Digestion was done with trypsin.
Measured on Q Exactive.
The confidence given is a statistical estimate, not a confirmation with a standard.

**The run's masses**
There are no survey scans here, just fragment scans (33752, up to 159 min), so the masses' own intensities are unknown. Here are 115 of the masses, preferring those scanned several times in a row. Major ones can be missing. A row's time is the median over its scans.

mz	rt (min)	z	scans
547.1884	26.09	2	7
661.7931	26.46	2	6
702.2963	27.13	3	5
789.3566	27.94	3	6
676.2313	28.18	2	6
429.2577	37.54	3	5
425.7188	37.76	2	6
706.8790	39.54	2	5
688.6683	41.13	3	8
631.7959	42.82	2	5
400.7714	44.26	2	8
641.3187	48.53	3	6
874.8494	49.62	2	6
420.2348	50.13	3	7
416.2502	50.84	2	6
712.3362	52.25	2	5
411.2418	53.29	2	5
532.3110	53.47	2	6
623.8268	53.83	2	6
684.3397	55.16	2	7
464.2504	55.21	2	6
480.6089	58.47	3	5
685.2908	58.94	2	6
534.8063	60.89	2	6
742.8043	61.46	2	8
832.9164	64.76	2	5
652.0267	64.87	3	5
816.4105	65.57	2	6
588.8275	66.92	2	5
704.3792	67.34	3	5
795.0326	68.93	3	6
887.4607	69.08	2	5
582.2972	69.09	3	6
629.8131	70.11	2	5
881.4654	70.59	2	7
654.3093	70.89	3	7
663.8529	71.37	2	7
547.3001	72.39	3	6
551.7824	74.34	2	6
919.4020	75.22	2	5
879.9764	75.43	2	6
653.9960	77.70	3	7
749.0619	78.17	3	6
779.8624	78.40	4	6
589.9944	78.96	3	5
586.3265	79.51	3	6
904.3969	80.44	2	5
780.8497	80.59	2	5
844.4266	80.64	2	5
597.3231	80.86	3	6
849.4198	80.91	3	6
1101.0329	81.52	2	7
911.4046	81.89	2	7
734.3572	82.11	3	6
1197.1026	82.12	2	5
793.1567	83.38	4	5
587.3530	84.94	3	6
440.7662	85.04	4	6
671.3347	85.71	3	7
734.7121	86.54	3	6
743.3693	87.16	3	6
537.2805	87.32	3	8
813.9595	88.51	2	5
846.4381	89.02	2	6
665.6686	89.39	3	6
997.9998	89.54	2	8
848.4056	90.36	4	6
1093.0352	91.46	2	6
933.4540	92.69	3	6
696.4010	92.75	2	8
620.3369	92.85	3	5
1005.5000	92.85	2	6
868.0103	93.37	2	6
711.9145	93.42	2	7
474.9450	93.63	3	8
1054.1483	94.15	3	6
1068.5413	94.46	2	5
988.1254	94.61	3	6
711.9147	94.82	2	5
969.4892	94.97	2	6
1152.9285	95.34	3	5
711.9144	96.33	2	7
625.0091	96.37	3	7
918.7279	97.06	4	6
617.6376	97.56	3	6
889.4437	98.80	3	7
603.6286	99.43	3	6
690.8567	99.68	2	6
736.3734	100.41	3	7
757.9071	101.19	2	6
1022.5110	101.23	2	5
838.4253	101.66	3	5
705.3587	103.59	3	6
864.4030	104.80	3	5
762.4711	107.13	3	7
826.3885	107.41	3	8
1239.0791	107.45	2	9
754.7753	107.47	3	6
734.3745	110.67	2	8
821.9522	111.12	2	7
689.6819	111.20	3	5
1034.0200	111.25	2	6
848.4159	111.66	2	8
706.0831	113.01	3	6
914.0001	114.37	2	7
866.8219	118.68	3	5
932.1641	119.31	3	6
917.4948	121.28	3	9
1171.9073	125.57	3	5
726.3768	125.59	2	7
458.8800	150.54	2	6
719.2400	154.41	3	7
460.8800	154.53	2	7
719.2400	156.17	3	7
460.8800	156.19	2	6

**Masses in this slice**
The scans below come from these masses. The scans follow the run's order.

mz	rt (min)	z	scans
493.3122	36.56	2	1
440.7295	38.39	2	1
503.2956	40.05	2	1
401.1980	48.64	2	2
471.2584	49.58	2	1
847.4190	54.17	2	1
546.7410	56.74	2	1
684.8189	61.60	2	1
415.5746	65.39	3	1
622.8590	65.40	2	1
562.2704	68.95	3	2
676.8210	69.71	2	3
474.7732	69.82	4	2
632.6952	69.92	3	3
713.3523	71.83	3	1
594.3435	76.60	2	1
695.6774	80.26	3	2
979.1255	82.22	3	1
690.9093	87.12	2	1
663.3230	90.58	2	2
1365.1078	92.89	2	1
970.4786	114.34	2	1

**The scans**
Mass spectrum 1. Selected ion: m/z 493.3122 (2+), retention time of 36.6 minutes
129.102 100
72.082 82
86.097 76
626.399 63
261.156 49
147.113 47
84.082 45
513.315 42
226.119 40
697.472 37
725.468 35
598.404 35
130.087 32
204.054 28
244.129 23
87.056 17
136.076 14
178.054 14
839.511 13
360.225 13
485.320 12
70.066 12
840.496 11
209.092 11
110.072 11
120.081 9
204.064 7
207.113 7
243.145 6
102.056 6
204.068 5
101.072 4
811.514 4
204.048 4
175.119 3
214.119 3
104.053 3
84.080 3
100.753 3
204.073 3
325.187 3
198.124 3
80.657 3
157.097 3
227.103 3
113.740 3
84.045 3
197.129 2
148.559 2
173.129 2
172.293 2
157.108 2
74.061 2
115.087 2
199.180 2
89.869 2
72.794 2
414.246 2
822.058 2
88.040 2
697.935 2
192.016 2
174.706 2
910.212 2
Top hit: RSLGVIVNK (0.98)
Peak annotations:
ion	m/z
y1-H2O	129.102
immonium V	72.082
immonium L/I	86.097
b6	626.399
y2	261.156
y1	147.113
immonium K-NH3	84.082
b5	513.315
a7	697.472
b7	725.468
a6	598.404
y1-NH3	130.087
y2-NH3	244.129
immonium N	87.056
b8	839.511
y3	360.225
a5	485.320
y2-H2O	243.145
a8	811.514
int VN	214.119
int GV	157.097
b4	414.246

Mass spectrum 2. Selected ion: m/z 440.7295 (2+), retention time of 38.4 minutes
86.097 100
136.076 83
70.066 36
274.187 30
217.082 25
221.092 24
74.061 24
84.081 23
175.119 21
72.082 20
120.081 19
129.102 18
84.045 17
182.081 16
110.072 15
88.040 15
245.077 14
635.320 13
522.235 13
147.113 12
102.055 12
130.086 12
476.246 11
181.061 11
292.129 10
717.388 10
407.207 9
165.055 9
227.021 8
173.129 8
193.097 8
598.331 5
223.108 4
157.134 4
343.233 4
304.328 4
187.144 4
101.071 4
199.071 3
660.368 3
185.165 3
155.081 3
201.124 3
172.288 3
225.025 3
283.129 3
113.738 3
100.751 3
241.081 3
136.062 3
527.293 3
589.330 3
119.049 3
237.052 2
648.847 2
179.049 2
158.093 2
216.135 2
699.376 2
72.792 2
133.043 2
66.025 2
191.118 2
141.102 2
Top hit: YGAISDVR (0.99)
Peak annotations:
ion	m/z
immonium L/I	86.097
immonium Y	136.076
y2	274.187
b2	221.092
y1	175.119
immonium V	72.082
immonium D	88.040
y4	476.246
b3	292.129
y7	717.388
int IS-CO	173.129
a2	193.097
y6	660.368
int IS	201.124
y5	589.330
y1-NH3	158.093
y7-H2O	699.376

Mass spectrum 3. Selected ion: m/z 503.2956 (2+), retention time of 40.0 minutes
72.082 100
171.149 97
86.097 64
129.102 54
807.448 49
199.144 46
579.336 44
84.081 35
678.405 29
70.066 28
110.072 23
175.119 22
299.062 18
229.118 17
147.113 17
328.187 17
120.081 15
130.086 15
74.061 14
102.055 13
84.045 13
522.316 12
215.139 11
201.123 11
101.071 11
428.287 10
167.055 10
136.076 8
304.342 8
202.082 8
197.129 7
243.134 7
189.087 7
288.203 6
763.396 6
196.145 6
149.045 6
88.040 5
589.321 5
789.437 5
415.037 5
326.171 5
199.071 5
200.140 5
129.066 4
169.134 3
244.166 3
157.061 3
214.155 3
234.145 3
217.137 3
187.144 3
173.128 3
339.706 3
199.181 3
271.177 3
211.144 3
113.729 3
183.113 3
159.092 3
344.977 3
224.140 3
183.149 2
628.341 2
Top hit: VVEVGPHLR (0.99)
Peak annotations:
ion	m/z
immonium V	72.082
a2	171.149
immonium L/I	86.097
y7	807.448
b2	199.144
y5	579.336
y6	678.405
immonium P	70.066
immonium H	110.072
y1	175.119
int VE	229.118
b3	328.187
immonium E	102.055
immonium E-H2O	84.045
y4	522.316
int VE-CO	201.123
y2	288.203
y7-H2O	789.437
y6^2	339.706
y2-NH3	271.177

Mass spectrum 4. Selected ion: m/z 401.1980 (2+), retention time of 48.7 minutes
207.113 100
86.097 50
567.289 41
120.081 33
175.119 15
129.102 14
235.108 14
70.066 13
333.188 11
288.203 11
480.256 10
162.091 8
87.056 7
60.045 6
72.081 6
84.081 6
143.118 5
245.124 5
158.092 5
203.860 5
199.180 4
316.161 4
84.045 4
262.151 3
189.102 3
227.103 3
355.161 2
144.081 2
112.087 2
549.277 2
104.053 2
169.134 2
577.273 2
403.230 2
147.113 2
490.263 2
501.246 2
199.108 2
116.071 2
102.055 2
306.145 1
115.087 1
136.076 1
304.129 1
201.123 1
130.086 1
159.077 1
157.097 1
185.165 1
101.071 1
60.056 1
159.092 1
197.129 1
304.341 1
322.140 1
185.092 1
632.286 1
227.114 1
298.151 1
Top hit: SFSFASR (0.99)
Peak annotations:
ion	m/z
a2	207.113
y5	567.289
immonium F	120.081
y1	175.119
b2	235.108
y3	333.188
y4	480.256
a1	60.045
y2-NH3	245.124
y1-NH3	158.092
y3-NH3	316.161
y2	262.151
immonium R-NH3	112.087
y5-H2O	549.277
int SFA	306.145
b3-H2O	304.129
int AS	159.077
b3	322.140

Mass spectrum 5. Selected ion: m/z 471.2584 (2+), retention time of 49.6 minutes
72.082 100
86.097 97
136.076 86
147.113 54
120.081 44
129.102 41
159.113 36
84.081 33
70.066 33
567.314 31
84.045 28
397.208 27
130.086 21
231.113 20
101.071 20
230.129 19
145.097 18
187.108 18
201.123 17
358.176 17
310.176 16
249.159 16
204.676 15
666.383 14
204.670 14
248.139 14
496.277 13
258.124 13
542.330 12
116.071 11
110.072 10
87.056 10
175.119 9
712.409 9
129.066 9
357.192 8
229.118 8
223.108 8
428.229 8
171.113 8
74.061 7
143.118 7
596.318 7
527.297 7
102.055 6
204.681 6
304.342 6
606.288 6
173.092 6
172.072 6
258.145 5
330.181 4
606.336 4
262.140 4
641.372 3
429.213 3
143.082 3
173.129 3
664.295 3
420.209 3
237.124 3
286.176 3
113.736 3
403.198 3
Top hit: QFVAVSYK (0.99)
Peak annotations:
ion	m/z
immonium V	72.082
immonium Y	136.076
y1	147.113
immonium F	120.081
y1-H2O	129.102
int VS-CO	159.113
immonium K-NH3	84.081
y5	567.314
immonium Q-NH3	84.045
y3	397.208
y1-NH3	130.086
a1	101.071
int VS	187.108
b3-NH3	358.176
y2	310.176
y6	666.383
a2	248.139
y4	496.277
b2-H2O	258.124
b3-H2O	357.192
b4-H2O	428.229
int VA	171.113
int VA-CO	143.118
b5-H2O	527.297
int AVS	258.145
b4-NH3	429.213

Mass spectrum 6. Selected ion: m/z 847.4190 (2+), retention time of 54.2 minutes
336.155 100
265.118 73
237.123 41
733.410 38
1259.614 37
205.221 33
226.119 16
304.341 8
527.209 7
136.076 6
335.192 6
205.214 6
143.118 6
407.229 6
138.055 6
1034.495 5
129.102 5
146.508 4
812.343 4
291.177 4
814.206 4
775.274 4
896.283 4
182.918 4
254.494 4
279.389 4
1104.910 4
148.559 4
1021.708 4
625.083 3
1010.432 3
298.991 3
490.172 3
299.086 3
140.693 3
Top hit: TYAVPQDADPTSITSK (0.90)
Peak annotations:
ion	m/z
b3	336.155
b2	265.118
a2	237.123
y7	733.410
y12	1259.614
int PQ	226.119
int PQDAD	527.209
immonium Y	136.076
y3	335.192
y10	1034.495
y1-H2O	129.102

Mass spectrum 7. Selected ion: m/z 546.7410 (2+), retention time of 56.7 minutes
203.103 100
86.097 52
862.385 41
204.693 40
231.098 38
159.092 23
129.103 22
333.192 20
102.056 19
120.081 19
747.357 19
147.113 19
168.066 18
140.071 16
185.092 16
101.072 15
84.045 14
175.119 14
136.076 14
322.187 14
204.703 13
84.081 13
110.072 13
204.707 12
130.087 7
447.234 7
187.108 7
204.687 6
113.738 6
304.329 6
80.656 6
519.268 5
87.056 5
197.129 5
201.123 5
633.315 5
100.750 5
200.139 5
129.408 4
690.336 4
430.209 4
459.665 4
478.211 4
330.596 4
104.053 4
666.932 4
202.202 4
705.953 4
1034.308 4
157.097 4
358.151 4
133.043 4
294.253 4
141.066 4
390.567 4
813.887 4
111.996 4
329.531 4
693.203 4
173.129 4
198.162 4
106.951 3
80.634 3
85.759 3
Top hit: TEDGGWNWK (0.99)
Peak annotations:
ion	m/z
a2	203.103
y7	862.385
b2	231.098
immonium W	159.092
y1-H2O	129.103
y2	333.192
immonium E	102.056
y6	747.357
y1	147.113
immonium E-H2O	84.045
immonium K-NH3	84.081
y1-NH3	130.087
y3	447.234
immonium N	87.056
y4	633.315
y5	690.336
y3-NH3	430.209
int GWN	358.151

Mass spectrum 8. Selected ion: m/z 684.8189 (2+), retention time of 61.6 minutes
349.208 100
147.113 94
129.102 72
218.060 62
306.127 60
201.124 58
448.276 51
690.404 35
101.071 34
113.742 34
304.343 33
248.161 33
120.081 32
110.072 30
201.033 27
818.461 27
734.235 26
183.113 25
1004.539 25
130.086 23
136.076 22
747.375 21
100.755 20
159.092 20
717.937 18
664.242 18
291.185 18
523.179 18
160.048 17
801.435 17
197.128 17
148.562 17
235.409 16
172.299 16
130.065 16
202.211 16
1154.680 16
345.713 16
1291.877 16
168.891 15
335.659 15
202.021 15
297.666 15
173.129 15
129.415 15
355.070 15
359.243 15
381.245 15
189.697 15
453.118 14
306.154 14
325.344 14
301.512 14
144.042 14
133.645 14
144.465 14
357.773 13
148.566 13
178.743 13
Top hit: GC[+57.0215]M[+15.9949]WQLEVTTK (0.99)
Peak annotations:
ion	m/z
y3	349.208
y1	147.113
y1-H2O	129.102
b2	218.060
y4	448.276
y6	690.404
immonium Q	101.071
y2	248.161
y7	818.461
y8	1004.539
y1-NH3	130.086
immonium W	159.092
y7-NH3	801.435

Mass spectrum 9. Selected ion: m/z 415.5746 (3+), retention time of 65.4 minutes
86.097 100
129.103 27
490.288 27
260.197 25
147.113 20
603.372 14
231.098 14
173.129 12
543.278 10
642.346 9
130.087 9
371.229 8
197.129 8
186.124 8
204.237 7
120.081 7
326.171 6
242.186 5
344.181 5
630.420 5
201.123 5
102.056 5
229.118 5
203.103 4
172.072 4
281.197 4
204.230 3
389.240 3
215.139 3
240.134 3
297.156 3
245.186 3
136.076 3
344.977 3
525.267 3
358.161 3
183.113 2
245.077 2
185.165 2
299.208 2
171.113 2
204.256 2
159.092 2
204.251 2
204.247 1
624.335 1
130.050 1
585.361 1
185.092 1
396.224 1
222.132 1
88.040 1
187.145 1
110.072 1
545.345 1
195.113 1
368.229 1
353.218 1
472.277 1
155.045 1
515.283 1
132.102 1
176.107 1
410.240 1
Top hit: GKLDEVITELK (0.99)
Peak annotations:
ion	m/z
immonium L/I	86.097
y1-H2O	129.103
y4	490.288
y2	260.197
y1	147.113
y5	603.372
int TE	231.098
b5	543.278
b6	642.346
y1-NH3	130.087
y3-H2O	371.229
int IT-H2O	197.129
b2	186.124
int ITE-H2O	326.171
y2-H2O	242.186
int ITE	344.181
int LD-CO	201.123
immonium E	102.056
int LD	229.118
int TE-CO	203.103
b3-H2O	281.197
y3	389.240
int IT	215.139
b5-H2O	525.267
int LDE	358.161
int DE	245.077
b3	299.208
b6-H2O	624.335
y5-H2O	585.361
b4-H2O	396.224
immonium D	88.040
int IT-CO	187.145
y4-H2O	472.277
a5	515.283

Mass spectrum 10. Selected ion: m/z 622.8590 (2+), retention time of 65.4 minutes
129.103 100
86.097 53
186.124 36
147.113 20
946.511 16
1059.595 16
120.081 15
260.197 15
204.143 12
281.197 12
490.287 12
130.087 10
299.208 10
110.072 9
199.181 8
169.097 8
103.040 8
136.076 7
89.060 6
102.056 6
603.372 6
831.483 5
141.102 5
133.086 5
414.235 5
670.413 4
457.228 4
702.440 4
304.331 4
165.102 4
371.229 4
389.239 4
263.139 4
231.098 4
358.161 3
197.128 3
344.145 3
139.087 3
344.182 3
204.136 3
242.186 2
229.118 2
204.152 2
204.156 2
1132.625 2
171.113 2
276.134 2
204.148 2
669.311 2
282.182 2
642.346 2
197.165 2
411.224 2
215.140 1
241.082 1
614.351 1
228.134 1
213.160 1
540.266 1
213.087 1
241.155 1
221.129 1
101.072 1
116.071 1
The same neutral mass as scan 9, in a different charge state and at about the same time. The peaks in common include that scan's b2, b3, b6, y1, y2, y3, y4 and y5.
Top hit: GKLDEVITELK (0.99)
Peak annotations:
ion	m/z
y1-H2O	129.103
immonium L/I	86.097
b2	186.124
y1	147.113
y8	946.511
y9	1059.595
y2	260.197
b3-H2O	281.197
y4	490.287
y1-NH3	130.087
b3	299.208
b2-NH3	169.097
immonium E	102.056
y5	603.372
y7	831.483
b4	414.235
int LDEV	457.228
y6	702.440
y3-H2O	371.229
y3	389.239
b5-H2O^2	263.139
int TE	231.098
int LDE	358.161
int IT-H2O	197.128
int DEV	344.145
int ITE	344.182
y2-H2O	242.186
int LD	229.118
b3-NH3	282.182
b6	642.346
int IT	215.140
p-NH3^2	614.351
int VI	213.160
int TE-H2O	213.087

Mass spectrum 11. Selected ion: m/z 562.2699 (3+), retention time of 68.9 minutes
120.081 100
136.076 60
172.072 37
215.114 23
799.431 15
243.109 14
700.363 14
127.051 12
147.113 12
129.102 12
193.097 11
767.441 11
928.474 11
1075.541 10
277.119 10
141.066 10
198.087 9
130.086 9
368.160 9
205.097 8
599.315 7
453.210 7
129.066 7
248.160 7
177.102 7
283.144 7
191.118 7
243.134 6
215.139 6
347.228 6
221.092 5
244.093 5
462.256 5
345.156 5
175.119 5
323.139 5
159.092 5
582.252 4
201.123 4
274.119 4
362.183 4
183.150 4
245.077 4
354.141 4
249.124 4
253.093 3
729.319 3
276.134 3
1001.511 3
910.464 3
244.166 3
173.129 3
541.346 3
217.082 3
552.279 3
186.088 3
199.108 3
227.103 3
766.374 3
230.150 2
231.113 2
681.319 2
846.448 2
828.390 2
Top hit: GGGAFGYFEVTHDVTK (0.99)
Peak annotations:
ion	m/z
immonium F	120.081
immonium Y	136.076
b3	172.072
a4	215.114
y7	799.431
b4	243.109
y6	700.363
y1	147.113
y1-H2O	129.102
int GY-CO	193.097
y8	928.474
y9	1075.541
int FE	277.119
y1-NH3	130.086
int FGY	368.160
int FG	205.097
y5	599.315
int VTHD	453.210
int GA	129.066
y2	248.160
int FG-CO	177.102
y3	347.228
int GY	221.092
y4	462.256
int VT	201.123
int THD	354.141
int FE-CO	249.124
int HD	253.093
int GAF	276.134
y8-H2O	910.464
int VT-CO	173.129
int GGA	186.088
y2-H2O	230.150

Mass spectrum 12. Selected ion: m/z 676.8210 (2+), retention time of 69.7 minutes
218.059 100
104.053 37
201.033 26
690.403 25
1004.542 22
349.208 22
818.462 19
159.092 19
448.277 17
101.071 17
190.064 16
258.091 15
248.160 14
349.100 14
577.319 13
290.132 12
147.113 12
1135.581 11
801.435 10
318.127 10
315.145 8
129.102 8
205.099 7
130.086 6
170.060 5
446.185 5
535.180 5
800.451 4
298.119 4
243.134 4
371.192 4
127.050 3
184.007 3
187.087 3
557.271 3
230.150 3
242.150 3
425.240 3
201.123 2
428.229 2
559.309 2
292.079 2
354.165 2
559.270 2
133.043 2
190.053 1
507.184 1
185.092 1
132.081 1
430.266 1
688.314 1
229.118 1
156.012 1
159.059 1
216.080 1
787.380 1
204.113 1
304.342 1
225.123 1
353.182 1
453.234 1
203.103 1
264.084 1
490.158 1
Relative to scan 8, this peptide measures about 16.00 Da lighter. Recurring here: that scan's b2, y1, y2, y3, y4, y6, y7 and y8.
Top hit: GC[+57.0215]MWQLEVTTK (0.99)
Peak annotations:
ion	m/z
b2	218.059
immonium M	104.053
y6	690.403
y8	1004.542
y3	349.208
y7	818.462
immonium W	159.092
y4	448.277
immonium Q	101.071
a2	190.064
y2	248.160
b3	349.100
y5	577.319
int MW-CO	290.132
y1	147.113
y9	1135.581
y7-NH3	801.435
int MW	318.127
int WQ	315.145
y1-H2O	129.102
y1-NH3	130.086
int MWQ	446.185
b4	535.180
y7-H2O	800.451
int LE	243.134
int QLE	371.192
int WQLE	557.271
y2-H2O	230.150
int QL	242.150
int VT	201.123
int WQL	428.229
y5-H2O	559.309
int C[+57.0215]M	292.079
int MWQL	559.270
immonium C(cam)	133.043
a4	507.184
int TT-H2O	185.092
y4-H2O	430.266
int EV	229.118
int LE-H2O	225.123
int QLE-H2O	353.182
int TT	203.103
int C[+57.0215]M-CO	264.084

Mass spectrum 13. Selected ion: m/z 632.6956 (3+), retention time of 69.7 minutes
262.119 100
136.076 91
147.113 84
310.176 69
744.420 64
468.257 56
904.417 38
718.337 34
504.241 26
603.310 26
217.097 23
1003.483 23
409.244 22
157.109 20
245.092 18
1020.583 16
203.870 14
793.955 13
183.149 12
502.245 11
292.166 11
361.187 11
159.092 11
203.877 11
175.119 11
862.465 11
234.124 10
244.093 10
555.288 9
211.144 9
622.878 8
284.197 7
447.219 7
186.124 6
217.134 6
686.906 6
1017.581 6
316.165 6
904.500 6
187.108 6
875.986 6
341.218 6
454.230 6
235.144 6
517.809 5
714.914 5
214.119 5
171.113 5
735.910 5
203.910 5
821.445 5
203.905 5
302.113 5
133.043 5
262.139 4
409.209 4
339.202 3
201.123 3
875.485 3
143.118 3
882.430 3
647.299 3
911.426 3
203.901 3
Top hit: RPVDSPLRLPLQDVYK (0.99)
Peak annotations:
ion	m/z
immonium Y	136.076
y1	147.113
y2	310.176
b13^2	744.420
b4	468.257
y3	409.244
b14^2	793.955
int PL-CO	183.149
y2-H2O	292.166
y7	862.465
int QD	244.093
b5	555.288
int PL	211.144
b11^2	622.878
b12^2	686.906
b9-NH3	1017.581
b8-NH3	904.500
b15^2 isotope	875.986
int PLQD	454.230
b9^2	517.809
y12^2	714.914
b13-NH3^2	735.910
int PLQ	339.202
b15^2	875.485

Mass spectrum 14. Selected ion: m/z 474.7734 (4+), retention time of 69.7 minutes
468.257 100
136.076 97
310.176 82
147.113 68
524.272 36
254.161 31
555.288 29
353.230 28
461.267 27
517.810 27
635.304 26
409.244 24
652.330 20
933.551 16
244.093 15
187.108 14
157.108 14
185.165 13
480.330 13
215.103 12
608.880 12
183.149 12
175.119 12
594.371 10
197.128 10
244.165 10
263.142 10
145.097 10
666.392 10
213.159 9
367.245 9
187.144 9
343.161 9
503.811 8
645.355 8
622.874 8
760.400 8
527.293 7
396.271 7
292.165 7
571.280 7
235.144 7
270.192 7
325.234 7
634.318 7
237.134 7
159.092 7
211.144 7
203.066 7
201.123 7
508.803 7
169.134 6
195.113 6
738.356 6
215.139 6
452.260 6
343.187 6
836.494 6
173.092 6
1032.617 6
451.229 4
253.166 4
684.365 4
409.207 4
Same neutral mass as scan 13, in a different charge state and at about the same time. Recurring here: scan 13's b4, b5, b9^2, b11^2, y1, y2 and y3.
Top hit: RPVDSPLRLPLQDVYK (0.99)
Peak annotations:
ion	m/z
b4	468.257
immonium Y	136.076
y2	310.176
y1	147.113
y4	524.272
b2	254.161
b5	555.288
b3	353.230
b8^2	461.267
b9^2	517.810
y3	409.244
int QD	244.093
int VD-CO	187.108
int PLRL	480.330
int VD	215.103
int PL-CO	183.149
int PV	197.128
int PLR	367.245
int QDV	343.161
b11^2	622.874
a5	527.293
y2-H2O	292.165
int LR	270.192
a3	325.234
b2-NH3	237.134
int PL	211.144
int DS	203.066
b9-H2O^2	508.803
int PV-CO	169.134
b8-H2O^2	452.260
b4-NH3	451.229

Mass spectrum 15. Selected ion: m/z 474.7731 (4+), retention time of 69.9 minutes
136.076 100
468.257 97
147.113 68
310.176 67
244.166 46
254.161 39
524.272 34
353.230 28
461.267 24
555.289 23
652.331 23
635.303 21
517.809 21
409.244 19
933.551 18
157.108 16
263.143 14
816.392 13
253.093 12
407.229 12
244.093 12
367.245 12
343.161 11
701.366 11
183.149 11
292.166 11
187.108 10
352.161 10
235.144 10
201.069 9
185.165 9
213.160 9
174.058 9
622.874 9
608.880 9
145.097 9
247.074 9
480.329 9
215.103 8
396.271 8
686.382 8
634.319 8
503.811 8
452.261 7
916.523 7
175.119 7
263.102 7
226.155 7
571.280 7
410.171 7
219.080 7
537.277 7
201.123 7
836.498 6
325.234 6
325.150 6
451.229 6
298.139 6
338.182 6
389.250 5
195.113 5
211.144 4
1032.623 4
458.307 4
Same precursor as scan 14 and at about the same time. The peaks in common include scan 14's b5, b8^2, b9^2, b11^2, y1, y2, y3 and y4.
Top hit: RPVDSPLRLPLQDVYK (0.99)
Peak annotations:
ion	m/z
immonium Y	136.076
b4	468.257
y1	147.113
y2	310.176
b2	254.161
y4	524.272
b3	353.230
b8^2	461.267
b5	555.289
b9^2	517.809
y3	409.244
int QD	244.093
int PLR	367.245
int QDV	343.161
int PL-CO	183.149
y2-H2O	292.166
int VD-CO	187.108
b11^2	622.874
int PLRL	480.329
int VD	215.103
b8-H2O^2	452.261
b5-H2O	537.277
a3	325.234
b4-NH3	451.229
int PL	211.144

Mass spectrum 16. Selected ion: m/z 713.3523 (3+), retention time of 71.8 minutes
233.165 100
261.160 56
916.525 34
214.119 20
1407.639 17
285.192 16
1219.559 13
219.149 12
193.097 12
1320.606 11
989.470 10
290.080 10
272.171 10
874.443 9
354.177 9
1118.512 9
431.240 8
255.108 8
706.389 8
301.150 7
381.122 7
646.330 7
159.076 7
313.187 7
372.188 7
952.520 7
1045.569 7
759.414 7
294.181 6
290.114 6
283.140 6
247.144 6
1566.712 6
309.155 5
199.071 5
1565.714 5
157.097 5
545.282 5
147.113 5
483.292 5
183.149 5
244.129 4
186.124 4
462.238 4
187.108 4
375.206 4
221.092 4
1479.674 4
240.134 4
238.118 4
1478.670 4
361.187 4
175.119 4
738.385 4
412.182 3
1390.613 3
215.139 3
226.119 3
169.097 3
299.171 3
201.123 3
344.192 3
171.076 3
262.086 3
Top hit: IFVGGVSASTTEDDLTNHFK (0.99)
Peak annotations:
ion	m/z
a2	233.165
b2	261.160
int VGG	214.119
y12	1407.639
y10	1219.559
int FV-CO	219.149
y11	1320.606
y8	989.470
y7	874.443
y9	1118.512
y3	431.240
int GGVS	301.150
y5	646.330
int SA	159.076
int VGGV	313.187
y6	759.414
y2	294.181
int FV	247.144
y14 isotope	1566.712
y14	1565.714
int VG	157.097
y4	545.282
y1	147.113
int GVS	244.129
int VS	187.108
y13 isotope	1479.674
y13	1478.670
int FVGG	361.187
y12-NH3	1390.613
int LT	215.139
int GVS-H2O	226.119
int VS-H2O	169.097
Likely co-fragmented peptide: GYC[+57.0215]EPISFTVPR [z=2] - y1 175.119, b2 221.092, y2 272.171, b3 381.122, y6 706.389, y8 916.525, y9 1045.569

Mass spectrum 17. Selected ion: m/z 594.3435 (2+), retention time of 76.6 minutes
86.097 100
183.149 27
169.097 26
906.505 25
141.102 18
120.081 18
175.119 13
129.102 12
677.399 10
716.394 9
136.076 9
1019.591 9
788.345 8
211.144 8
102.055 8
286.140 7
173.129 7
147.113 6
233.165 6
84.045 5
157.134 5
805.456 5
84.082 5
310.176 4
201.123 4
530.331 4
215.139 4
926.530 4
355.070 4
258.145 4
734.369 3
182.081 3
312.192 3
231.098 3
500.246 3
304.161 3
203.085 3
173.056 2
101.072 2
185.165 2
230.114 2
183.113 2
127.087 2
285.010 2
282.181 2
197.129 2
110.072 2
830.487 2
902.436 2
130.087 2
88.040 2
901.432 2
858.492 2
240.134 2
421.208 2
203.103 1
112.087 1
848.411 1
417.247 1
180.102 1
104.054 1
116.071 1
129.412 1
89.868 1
Top hit: APITQFLIER (0.99)
Peak annotations:
ion	m/z
immonium L/I	86.097
int PI-CO	183.149
b2	169.097
y7	906.505
a2	141.102
immonium F	120.081
y1	175.119
y5	677.399
y8	1019.591
int PI	211.144
immonium E	102.055
immonium E-H2O	84.045
y6	805.456
y4	530.331
int IT	215.139
int PIT	312.192
y2	304.161
immonium Q	101.072
int TQ	230.114
b3	282.181
int IT-H2O	197.129
immonium R-NH3	112.087
y3	417.247

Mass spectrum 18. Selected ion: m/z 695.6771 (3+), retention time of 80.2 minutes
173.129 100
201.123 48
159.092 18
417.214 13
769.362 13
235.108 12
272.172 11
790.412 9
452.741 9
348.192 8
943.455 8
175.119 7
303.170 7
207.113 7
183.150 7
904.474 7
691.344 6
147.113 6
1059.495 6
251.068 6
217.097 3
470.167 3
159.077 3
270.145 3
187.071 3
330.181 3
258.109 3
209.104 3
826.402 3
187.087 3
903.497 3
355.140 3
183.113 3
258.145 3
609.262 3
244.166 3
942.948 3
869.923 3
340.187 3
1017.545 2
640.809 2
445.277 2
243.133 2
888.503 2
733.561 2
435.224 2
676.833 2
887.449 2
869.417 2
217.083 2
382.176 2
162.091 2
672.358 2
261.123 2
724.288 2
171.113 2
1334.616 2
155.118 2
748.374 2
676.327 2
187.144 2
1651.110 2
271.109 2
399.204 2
Top hit: SLFSIGEAGFGDSQFNRPR (0.99)
Peak annotations:
ion	m/z
a2	173.129
b2	201.123
b4-H2O	417.214
y14^2	769.362
int FS	235.108
y2	272.172
y7^2	452.741
b3	348.192
y1	175.119
int FS-CO	207.113
y7	904.474
y9-NH3	1059.495
int FS-H2O	217.097
int GE-CO	159.077
int GE	187.071
b3-H2O	330.181
int GEA	258.109
b2-H2O	183.113
int SIG	258.145
y17^2	942.948
y16^2 isotope	869.923
y11^2	640.809
b4	435.224
y12^2 isotope	676.833
y7-NH3	887.449
y16^2	869.417
y5-NH3	672.358
int IG	171.113
y12-NH3	1334.616
y12^2	676.327

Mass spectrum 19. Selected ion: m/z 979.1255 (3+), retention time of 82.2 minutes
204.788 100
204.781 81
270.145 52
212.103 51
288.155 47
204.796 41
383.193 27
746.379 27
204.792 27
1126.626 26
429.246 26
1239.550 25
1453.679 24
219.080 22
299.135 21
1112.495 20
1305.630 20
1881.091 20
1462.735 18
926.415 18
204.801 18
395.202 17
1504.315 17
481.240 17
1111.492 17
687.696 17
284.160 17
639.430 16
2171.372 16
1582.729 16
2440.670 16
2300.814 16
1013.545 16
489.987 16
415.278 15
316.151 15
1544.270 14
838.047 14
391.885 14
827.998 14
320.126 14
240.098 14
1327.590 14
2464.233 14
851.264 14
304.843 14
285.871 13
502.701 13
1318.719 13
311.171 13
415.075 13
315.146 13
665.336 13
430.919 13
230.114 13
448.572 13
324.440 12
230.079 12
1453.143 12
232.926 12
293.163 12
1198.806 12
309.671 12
Top hit: SISMTSFTQQEIETLQGQGNEYC[+57.0215]RK (0.90)
Peak annotations:
ion	m/z
b3-H2O	270.145
b3	288.155
y10	1239.550
y12	1453.679
b10 isotope	1112.495
y7	926.415
b10	1111.492
y13	1582.729

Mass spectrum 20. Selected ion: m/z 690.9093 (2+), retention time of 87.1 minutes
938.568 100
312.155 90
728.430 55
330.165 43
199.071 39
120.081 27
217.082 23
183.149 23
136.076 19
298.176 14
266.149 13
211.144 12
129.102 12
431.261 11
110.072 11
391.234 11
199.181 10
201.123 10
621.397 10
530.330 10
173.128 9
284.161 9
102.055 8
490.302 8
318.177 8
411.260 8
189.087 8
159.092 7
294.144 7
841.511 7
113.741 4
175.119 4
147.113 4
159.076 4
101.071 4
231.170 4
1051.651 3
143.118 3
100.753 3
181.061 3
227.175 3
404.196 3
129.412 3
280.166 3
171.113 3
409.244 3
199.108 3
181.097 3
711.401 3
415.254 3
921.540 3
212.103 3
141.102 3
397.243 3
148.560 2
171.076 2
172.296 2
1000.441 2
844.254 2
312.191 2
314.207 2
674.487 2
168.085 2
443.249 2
Top hit: ESLLPLPTVLGNK (0.99)
Peak annotations:
ion	m/z
y9	938.568
b3-H2O	312.155
y7	728.430
b3	330.165
b2-H2O	199.071
b2	217.082
int LP-CO	183.149
int PTV	298.176
int LP	211.144
y1-H2O	129.102
y4	431.261
int LL-CO	199.181
int SL	201.123
int PLPTVL	621.397
y5	530.330
int SL-CO	173.128
a1	102.055
y3	318.177
int SLLP	411.260
a2	189.087
y8	841.511
y1	147.113
y10	1051.651
int LG-CO	143.118
int LL	227.175
int PTV-H2O	280.166
int LG	171.113
int PLPT	409.244
int PT	199.108
int PT-H2O	181.097
y7-NH3	711.401
a4	415.254
y9-NH3	921.540
int LPT	312.191
int SLL	314.207
b4	443.249

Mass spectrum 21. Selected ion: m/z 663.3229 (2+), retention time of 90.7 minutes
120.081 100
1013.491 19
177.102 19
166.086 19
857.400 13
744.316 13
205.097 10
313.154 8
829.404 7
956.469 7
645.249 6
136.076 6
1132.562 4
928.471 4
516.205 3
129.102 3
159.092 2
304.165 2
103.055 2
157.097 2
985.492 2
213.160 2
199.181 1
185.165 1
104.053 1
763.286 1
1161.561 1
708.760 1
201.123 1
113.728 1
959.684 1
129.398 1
Top hit: SGQGEGRRQGFF (0.40)
Peak annotations:
ion	m/z
immonium F	120.081
b10	1013.491
int GF-CO	177.102
y1	166.086
int GF	205.097
y2	313.154
b9	956.469
a9	928.471
b6	516.205
a10	985.492

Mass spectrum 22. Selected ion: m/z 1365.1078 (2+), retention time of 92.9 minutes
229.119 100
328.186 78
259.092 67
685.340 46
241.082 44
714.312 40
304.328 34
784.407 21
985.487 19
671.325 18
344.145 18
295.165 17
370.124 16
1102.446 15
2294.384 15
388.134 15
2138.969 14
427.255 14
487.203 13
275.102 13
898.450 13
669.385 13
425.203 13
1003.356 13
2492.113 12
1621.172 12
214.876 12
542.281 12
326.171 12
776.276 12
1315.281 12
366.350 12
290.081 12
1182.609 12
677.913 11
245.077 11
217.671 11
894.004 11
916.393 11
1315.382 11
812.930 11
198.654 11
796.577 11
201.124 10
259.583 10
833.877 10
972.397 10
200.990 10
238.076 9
Top hit: VEVVDELNSPVEC[+57.0215]EVEEEEYGIY (0.90)
Peak annotations:
ion	m/z
b2	229.119
b3	328.186
int PVEC[+57.0215]EV	714.312
b7	784.407
b9	985.487
b6	671.325
int VDE	344.145
y2	295.165
int EEE-H2O	370.124
int EEE	388.134
b4	427.255
int EVEE	487.203
b8	898.450
b5	542.281
int PVE	326.171
a2	201.124

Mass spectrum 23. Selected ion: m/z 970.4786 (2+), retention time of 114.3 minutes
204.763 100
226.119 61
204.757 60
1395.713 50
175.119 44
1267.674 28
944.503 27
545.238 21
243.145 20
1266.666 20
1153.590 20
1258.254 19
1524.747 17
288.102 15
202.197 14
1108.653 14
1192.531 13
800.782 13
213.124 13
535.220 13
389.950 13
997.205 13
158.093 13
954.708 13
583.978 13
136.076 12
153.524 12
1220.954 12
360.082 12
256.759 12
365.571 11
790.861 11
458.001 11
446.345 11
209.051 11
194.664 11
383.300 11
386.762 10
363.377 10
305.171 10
Top hit: [+42.0106]-MNKEELEEVFVLFDR (0.90)
Peak annotations:
ion	m/z
y11	1395.713
y1	175.119
y10 isotope	1267.674
b4	545.238
y10	1266.666
y9	1153.590
y12	1524.747
b2	288.102
y1-NH3	158.093

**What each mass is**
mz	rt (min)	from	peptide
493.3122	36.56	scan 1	RSLGVIVNK
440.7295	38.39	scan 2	YGAISDVR
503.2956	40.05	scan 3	VVEVGPHLR
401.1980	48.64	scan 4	SFSFASR
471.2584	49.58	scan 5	QFVAVSYK
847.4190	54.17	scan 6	TYAVPQDADPTSITSK
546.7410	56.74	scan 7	TEDGGWNWK
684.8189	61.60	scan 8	GC[+57.0215]M[+15.9949]WQLEVTTK
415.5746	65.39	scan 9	GKLDEVITELK
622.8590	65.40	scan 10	GKLDEVITELK
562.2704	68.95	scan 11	GGGAFGYFEVTHDVTK
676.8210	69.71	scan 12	GC[+57.0215]MWQLEVTTK
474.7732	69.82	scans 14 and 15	RPVDSPLRLPLQDVYK
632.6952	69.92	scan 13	RPVDSPLRLPLQDVYK
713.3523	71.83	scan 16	IFVGGVSASTTEDDLTNHFK
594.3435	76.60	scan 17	APITQFLIER
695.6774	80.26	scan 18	SLFSIGEAGFGDSQFNRPR
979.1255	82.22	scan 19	SISMTSFTQQEIETLQGQGNEYC[+57.0215]RK
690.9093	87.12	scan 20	ESLLPLPTVLGNK
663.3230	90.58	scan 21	SGQGEGRRQGFF (only a guess)
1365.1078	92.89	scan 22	VEVVDELNSPVEC[+57.0215]EVEEEEYGIY
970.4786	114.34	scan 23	[+42.0106]-MNKEELEEVFVLFDR